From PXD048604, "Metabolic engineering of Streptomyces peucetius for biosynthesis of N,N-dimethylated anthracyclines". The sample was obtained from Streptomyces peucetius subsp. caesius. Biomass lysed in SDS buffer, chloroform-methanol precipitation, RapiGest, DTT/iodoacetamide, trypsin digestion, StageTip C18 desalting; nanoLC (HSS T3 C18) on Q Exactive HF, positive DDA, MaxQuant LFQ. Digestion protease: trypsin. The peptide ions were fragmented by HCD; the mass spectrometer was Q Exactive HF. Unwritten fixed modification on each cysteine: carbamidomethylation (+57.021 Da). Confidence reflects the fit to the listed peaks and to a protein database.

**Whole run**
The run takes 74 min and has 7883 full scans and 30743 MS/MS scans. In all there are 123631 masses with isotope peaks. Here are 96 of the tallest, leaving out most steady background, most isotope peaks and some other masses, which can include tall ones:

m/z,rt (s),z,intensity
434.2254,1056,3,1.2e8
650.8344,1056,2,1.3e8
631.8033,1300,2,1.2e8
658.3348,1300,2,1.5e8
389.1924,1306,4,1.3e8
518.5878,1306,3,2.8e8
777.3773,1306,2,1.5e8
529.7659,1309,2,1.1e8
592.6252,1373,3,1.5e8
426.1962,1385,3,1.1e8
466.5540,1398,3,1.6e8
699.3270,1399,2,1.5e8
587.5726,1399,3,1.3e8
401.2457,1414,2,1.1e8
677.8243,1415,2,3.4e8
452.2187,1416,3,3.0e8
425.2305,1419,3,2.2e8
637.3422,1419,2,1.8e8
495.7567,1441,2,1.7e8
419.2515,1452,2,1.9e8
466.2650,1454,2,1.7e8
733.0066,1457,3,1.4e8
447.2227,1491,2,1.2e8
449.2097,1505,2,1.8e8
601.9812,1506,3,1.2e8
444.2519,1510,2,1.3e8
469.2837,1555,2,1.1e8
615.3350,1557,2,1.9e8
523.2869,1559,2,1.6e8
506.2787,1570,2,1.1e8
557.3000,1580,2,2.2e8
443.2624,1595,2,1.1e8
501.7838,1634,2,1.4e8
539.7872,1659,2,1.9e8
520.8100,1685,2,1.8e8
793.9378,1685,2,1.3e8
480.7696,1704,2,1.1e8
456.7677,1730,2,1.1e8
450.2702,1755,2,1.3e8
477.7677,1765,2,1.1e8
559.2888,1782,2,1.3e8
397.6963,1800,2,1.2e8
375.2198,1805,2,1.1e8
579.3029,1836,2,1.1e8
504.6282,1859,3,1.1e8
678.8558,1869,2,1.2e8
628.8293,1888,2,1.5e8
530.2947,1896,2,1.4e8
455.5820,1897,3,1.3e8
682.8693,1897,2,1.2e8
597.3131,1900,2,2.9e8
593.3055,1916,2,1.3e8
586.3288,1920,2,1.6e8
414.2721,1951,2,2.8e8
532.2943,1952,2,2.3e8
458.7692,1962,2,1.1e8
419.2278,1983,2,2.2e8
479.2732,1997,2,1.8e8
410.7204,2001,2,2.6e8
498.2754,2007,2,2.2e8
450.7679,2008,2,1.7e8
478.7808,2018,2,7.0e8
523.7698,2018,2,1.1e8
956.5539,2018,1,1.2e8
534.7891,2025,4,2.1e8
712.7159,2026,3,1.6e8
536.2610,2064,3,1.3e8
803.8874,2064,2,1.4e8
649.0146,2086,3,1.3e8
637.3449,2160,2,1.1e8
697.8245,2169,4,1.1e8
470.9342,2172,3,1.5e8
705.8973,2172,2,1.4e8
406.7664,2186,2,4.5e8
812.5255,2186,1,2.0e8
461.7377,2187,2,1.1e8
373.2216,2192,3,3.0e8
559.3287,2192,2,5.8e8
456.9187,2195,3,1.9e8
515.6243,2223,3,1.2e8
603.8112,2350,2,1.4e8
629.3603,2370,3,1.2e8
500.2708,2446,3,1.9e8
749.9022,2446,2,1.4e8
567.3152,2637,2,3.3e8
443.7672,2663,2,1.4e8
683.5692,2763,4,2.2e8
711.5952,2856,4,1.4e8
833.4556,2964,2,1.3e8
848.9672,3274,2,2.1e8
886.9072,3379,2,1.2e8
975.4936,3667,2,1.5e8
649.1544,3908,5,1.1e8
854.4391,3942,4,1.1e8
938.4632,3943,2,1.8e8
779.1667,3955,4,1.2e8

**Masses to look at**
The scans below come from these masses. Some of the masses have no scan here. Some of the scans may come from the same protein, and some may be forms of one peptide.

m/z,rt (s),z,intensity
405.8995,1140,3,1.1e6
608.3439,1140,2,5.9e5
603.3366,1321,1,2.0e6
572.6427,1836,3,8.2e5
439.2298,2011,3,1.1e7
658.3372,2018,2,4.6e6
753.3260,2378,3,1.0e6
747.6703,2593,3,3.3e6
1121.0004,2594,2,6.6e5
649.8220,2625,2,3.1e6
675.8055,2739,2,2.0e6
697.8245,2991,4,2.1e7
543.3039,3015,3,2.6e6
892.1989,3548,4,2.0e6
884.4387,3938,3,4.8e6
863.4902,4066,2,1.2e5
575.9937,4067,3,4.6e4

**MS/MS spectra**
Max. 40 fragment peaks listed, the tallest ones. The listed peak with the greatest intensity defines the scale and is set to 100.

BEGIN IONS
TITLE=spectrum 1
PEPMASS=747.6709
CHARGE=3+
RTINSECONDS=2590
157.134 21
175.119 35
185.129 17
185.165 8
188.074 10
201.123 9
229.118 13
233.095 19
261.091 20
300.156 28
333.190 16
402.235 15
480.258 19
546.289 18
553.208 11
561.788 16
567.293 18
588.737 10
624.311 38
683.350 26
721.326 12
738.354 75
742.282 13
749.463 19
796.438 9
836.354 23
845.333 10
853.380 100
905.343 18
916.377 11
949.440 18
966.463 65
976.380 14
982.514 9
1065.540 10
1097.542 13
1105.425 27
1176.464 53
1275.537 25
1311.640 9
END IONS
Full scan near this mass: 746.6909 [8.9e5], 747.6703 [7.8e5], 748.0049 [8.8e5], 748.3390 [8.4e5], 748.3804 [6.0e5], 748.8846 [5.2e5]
Fragment ions: 175.119 y1, 333.190 y3, 480.258 y4, 567.293 y5, 624.311 y6, 738.354 y7, 853.380 y8, 966.463 y9, 1065.540 y10, 261.091 b2, 742.282 b6, 905.343 b7, 976.380 b8, 1105.425 b9, 1176.464 b10, 588.737 b10++, 1275.537 b11, 721.326 y7-NH3, 836.354 y8-NH3, 949.440 y9-NH3, 233.095 a2, 201.123 ID-CO internal, 229.118 ID internal, 300.156 EAV internal
First choice: MENETHYAEAVIDNGSFGTR [high, 99%]

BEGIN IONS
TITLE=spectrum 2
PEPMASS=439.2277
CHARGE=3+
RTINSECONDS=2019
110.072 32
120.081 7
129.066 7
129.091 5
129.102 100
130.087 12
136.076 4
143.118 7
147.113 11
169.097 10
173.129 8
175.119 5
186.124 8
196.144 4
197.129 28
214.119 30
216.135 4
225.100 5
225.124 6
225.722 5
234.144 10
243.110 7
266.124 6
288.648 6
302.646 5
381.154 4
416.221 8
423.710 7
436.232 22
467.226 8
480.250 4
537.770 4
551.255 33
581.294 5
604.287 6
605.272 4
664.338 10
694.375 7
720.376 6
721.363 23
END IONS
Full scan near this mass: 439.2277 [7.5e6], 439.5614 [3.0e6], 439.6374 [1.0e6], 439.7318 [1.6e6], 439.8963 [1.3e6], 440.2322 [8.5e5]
Fragment ions: 147.113 y1, 234.144 y2, 581.294 y5, 694.375 y6, 416.221 y7++, 480.250 y9++, 537.770 y10++, 129.102 y1-H2O, 130.087 y1-NH3, 216.135 y2-H2O, 225.124 b2-NH3, 467.226 b5-H2O, 604.287 b6-H2O, 605.272 b6-NH3, 302.646 b6-H2O++, 423.710 b8-H2O++, 266.124 GAH internal, 381.154 DGAH internal, 110.072 immonium H, 120.081 immonium F
First choice: QLDGAHIEFASK [high, 99%]

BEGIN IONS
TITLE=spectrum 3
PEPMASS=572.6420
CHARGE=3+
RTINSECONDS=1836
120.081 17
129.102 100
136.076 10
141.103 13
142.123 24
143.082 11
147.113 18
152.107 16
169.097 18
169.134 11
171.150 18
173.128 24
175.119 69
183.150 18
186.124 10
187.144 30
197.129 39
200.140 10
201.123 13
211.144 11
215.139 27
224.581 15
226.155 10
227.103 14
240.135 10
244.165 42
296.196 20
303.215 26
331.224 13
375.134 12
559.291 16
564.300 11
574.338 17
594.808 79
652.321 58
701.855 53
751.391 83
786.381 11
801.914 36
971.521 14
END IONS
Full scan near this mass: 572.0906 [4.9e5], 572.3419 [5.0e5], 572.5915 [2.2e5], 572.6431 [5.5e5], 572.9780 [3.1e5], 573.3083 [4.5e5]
Fragment ions: 175.119 y1, 331.224 y2, 559.291 y9++, 594.808 y10++, 652.321 y11++, 701.855 y12++, 751.391 y13++, 801.914 y14++, 215.139 b2, 786.381 y6-NH3, 197.129 b2-H2O, 296.196 b3-H2O, 187.144 a2, 173.128 TV-CO internal, 201.123 TV internal
First choice: LTVVDATNVQQESRR [high, 99%]

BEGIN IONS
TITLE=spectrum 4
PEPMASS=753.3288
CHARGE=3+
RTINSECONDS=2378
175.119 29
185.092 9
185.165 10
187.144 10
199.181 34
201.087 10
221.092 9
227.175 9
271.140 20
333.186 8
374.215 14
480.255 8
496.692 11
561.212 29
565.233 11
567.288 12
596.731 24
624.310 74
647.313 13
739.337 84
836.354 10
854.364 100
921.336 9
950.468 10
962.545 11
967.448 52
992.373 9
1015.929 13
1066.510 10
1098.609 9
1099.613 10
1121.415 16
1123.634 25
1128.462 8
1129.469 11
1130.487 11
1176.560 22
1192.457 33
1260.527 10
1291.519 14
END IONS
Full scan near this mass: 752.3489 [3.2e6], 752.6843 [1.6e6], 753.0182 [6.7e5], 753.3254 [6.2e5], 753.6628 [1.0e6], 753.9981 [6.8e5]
Relative to scan 1, this peptide measures about 16.97 Da heavier. The peaks in common include scan 1's y1, y3, y4, y5 and y6.
Fragment ions: 175.119 y1, 333.186 y3, 480.255 y4, 567.288 y5, 624.310 y6, 739.337 y7, 854.364 y8, 967.448 y9, 1066.510 y10, 921.336 b7, 992.373 b8, 496.692 b8++, 1121.415 b9, 561.212 b9++, 1192.457 b10, 596.731 b10++, 1291.519 b11, 836.354 y8-H2O, 1128.462 b10-CH4SO, 201.087 AE internal, 1129.469 b10-CH4SO 13C
First choice: M[+15.9949]ENETHYAEAVIDN[+0.9840]GSFGTR [fairly high, 95%]

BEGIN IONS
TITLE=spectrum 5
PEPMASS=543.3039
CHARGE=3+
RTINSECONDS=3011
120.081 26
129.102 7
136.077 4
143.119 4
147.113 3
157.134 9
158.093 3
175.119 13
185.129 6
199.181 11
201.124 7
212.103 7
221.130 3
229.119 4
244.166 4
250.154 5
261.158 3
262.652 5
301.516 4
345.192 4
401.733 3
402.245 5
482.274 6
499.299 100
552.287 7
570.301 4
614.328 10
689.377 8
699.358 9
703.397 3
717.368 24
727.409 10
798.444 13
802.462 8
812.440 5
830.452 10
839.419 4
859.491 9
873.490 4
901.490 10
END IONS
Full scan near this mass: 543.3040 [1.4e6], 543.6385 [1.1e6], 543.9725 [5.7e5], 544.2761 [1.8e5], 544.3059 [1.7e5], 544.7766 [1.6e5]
Fragment ions: 175.119 y1, 402.245 y3, 499.299 y4, 250.154 y4++, 614.328 y5, 727.409 y6, 798.444 y7, 570.301 b6, 717.368 b7, 830.452 b8, 901.490 b9, 158.093 y1-NH3, 482.274 y4-NH3, 552.287 b6-H2O, 699.358 b7-H2O, 812.440 b8-H2O, 689.377 a7, 802.462 a8, 873.490 a9, 157.134 IA-CO internal, 185.129 IA internal, 201.124 LD-CO internal, 212.103 PN internal, 229.119 LD internal, 261.158 FI internal, 120.081 immonium F
First choice: EAGRGVFIALDPNIR [high, 99%]

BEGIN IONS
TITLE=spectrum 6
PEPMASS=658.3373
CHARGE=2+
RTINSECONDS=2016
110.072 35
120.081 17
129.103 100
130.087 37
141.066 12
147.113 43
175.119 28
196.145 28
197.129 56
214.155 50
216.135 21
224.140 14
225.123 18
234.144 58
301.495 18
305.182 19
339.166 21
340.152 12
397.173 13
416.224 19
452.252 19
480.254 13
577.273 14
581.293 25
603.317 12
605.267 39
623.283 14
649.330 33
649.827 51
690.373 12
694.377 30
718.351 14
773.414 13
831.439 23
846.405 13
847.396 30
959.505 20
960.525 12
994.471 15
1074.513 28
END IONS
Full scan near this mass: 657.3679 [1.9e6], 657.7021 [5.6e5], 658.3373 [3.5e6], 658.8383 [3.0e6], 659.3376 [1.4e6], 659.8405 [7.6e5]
Same neutral mass as scan 2, in a different charge state and at about the same time. Shared peaks include scan 2's y1, y2, y5, y6, y7++ and y9++.
Fragment ions: 147.113 y1, 234.144 y2, 305.182 y3, 452.252 y4, 581.293 y5, 694.377 y6, 831.439 y7, 416.224 y7++, 959.505 y9, 480.254 y9++, 1074.513 y10, 129.103 y1-H2O, 130.087 y1-NH3, 216.135 y2-H2O, 224.140 b2-H2O, 225.123 b2-NH3, 339.166 b3-H2O, 340.152 b3-NH3, 397.173 b4-NH3, 605.267 b6-NH3, 718.351 b7-NH3, 846.405 b8-H2O, 847.396 b8-NH3, 994.471 b9-NH3, 214.155 a2, 649.330 p-H2O++, 649.827 p-NH3++, 110.072 immonium H, 120.081 immonium F
First choice: QLDGAHIEFASK [high, 99%]

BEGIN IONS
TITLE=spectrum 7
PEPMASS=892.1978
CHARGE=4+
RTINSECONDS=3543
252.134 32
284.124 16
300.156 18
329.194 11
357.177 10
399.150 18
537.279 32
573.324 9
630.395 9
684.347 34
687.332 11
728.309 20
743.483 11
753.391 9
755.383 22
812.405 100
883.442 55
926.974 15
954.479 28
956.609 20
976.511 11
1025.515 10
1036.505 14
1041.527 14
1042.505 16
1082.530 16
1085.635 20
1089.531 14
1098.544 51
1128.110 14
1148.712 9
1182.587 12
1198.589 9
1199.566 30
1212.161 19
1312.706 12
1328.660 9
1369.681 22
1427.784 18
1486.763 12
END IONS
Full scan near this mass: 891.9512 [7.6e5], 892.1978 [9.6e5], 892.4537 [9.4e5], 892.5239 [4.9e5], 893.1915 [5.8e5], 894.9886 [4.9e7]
Fragment ions: nothing assigned
First choice: no confident match

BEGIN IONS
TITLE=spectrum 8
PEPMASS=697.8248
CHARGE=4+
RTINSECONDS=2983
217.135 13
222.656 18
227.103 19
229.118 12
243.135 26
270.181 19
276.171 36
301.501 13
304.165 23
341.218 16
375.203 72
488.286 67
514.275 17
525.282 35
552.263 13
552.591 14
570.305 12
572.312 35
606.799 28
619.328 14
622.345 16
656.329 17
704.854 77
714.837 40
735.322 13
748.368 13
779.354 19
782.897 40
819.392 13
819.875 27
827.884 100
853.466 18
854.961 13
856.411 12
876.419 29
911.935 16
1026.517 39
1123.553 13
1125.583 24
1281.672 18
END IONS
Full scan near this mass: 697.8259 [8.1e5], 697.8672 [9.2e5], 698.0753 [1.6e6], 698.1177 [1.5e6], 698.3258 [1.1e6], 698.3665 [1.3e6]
Fragment ions: nothing assigned
First choice: no peptide assigned

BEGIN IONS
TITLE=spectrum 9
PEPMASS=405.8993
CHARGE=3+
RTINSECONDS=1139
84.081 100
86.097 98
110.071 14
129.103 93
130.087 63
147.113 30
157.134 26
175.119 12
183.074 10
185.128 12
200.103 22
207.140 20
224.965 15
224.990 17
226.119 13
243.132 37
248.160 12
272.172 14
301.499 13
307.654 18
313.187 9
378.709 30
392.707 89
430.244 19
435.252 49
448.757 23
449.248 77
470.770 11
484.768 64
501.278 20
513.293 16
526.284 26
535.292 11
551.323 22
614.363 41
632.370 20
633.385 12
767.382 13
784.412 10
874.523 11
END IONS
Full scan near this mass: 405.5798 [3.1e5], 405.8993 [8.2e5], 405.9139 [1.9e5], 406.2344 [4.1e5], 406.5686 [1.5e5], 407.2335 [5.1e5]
Fragment ions: 147.113 y1, 248.160 y2, 243.132 b4++, 307.654 b5++, 784.412 b7, 392.707 b7++, 449.248 b8++, 484.768 b9++, 535.292 b10++, 129.103 y1-H2O, 130.087 y1-NH3, 767.382 b7-NH3, 526.284 b10-H2O++, 157.134 AI-CO internal, 185.128 AI internal, 84.081 immonium K-NH3, 86.097 immonium L/I
First choice: GRRDEVAIATK [high, 99%]

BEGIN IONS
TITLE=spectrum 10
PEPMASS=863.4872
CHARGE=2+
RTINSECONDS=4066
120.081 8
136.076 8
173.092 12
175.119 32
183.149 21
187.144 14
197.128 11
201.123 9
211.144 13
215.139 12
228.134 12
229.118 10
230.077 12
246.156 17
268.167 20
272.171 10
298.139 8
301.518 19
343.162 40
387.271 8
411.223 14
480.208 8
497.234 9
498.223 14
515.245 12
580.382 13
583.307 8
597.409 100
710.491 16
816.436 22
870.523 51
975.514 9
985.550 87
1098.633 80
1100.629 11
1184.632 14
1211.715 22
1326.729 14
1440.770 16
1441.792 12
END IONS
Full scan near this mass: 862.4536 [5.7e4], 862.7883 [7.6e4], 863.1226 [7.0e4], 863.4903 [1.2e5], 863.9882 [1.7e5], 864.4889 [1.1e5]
Fragment ions: 175.119 y1, 387.271 y3, 597.409 y5, 710.491 y6, 870.523 y7, 985.550 y8, 1098.633 y9, 1211.715 y10, 173.092 b2, 515.245 b5, 580.382 y5-NH3, 268.167 b3-H2O, 497.234 b5-H2O, 498.223 b5-NH3, 183.149 IP-CO internal, 187.144 TL-CO internal, 197.128 TL-H2O internal, 201.123 DL-CO internal, 211.144 IP internal, 215.139 TL internal, 228.134 LN internal, 229.118 DL internal, 230.077 ND internal, 343.162 LND internal
First choice: ATLNDLLDCIPLLVR [high, 99%]

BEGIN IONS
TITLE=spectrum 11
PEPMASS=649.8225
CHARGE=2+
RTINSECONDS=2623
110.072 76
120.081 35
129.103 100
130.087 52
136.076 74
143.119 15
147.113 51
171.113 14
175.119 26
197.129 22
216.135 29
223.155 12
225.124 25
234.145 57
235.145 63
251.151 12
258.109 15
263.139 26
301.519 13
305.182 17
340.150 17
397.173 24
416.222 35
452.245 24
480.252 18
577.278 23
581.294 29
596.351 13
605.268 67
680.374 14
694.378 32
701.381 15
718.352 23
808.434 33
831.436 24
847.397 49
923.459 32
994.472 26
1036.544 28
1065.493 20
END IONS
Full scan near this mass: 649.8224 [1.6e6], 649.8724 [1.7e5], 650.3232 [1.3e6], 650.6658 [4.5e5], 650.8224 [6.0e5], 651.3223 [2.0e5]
Against scan 6, this peptide measures about 17.03 Da lighter. The peaks in common include that scan's y1, y2, y3, y5, y6, y7, y7++ and y9++.
Fragment ions: 147.113 y1, 234.145 y2, 305.182 y3, 581.294 y5, 694.378 y6, 831.436 y7, 416.222 y7++, 480.252 y9++, 225.124 b2, 340.150 b3, 397.173 b4, 605.268 b6, 718.352 b7, 847.397 b8, 994.472 b9, 1065.493 b10, 129.103 y1-H2O, 130.087 y1-NH3, 216.135 y2-H2O, 197.129 a2, 577.278 a6, 223.155 HI-CO internal, 251.151 HI internal, 110.072 immonium H, 120.081 immonium F
First choice: [-17.0265]-QLDGAHIEFASK [high, 99%]

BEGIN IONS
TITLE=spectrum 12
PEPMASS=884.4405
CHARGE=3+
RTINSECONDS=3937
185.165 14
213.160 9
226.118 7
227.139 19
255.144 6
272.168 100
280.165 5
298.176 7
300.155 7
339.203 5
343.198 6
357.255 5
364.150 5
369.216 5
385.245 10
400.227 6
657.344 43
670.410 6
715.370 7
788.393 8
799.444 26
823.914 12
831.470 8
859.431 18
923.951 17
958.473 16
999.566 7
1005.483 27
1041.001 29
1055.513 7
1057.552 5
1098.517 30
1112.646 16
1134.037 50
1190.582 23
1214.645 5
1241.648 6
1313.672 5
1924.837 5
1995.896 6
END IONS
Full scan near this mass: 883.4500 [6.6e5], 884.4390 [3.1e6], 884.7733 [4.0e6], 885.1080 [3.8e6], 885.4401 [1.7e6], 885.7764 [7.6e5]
Fragment ions: 272.168 y2, 799.444 y6, 400.227 y6++, 1313.672 y12, 657.344 y12++, 788.393 y14++, 823.914 y15++, 859.431 y16++, 923.951 y17++, 1041.001 y19++, 1098.517 y20++, 1134.037 y21++, 385.245 b4, 1005.483 b10, 1190.582 b23++, 255.144 y2-NH3, 1055.513 y9-NH3, 185.165 VI-CO internal, 213.160 VI internal, 300.155 IAD internal, 364.150 AYE internal
First choice: TAVIADAYEAAFDAAVSADERIEPR [fairly high, 90%]

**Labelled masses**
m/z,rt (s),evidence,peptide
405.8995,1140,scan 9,GRRDEVAIATK
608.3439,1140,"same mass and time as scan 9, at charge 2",GRRDEVAIATK
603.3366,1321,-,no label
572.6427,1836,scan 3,LTVVDATNVQQESRR
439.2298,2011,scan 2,QLDGAHIEFASK
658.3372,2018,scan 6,QLDGAHIEFASK
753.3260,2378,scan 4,M[+15.9949]ENETHYAEAVIDN[+0.9840]GSFGTR
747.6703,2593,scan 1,MENETHYAEAVIDNGSFGTR
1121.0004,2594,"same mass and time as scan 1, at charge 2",MENETHYAEAVIDNGSFGTR
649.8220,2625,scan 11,[-17.0265]-QLDGAHIEFASK
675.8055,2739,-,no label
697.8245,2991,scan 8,no label
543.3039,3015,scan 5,EAGRGVFIALDPNIR
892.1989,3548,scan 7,no label
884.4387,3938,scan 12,TAVIADAYEAAFDAAVSADERIEPR
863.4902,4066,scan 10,ATLNDLLDCIPLLVR
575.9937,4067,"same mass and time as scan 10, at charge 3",ATLNDLLDCIPLLVR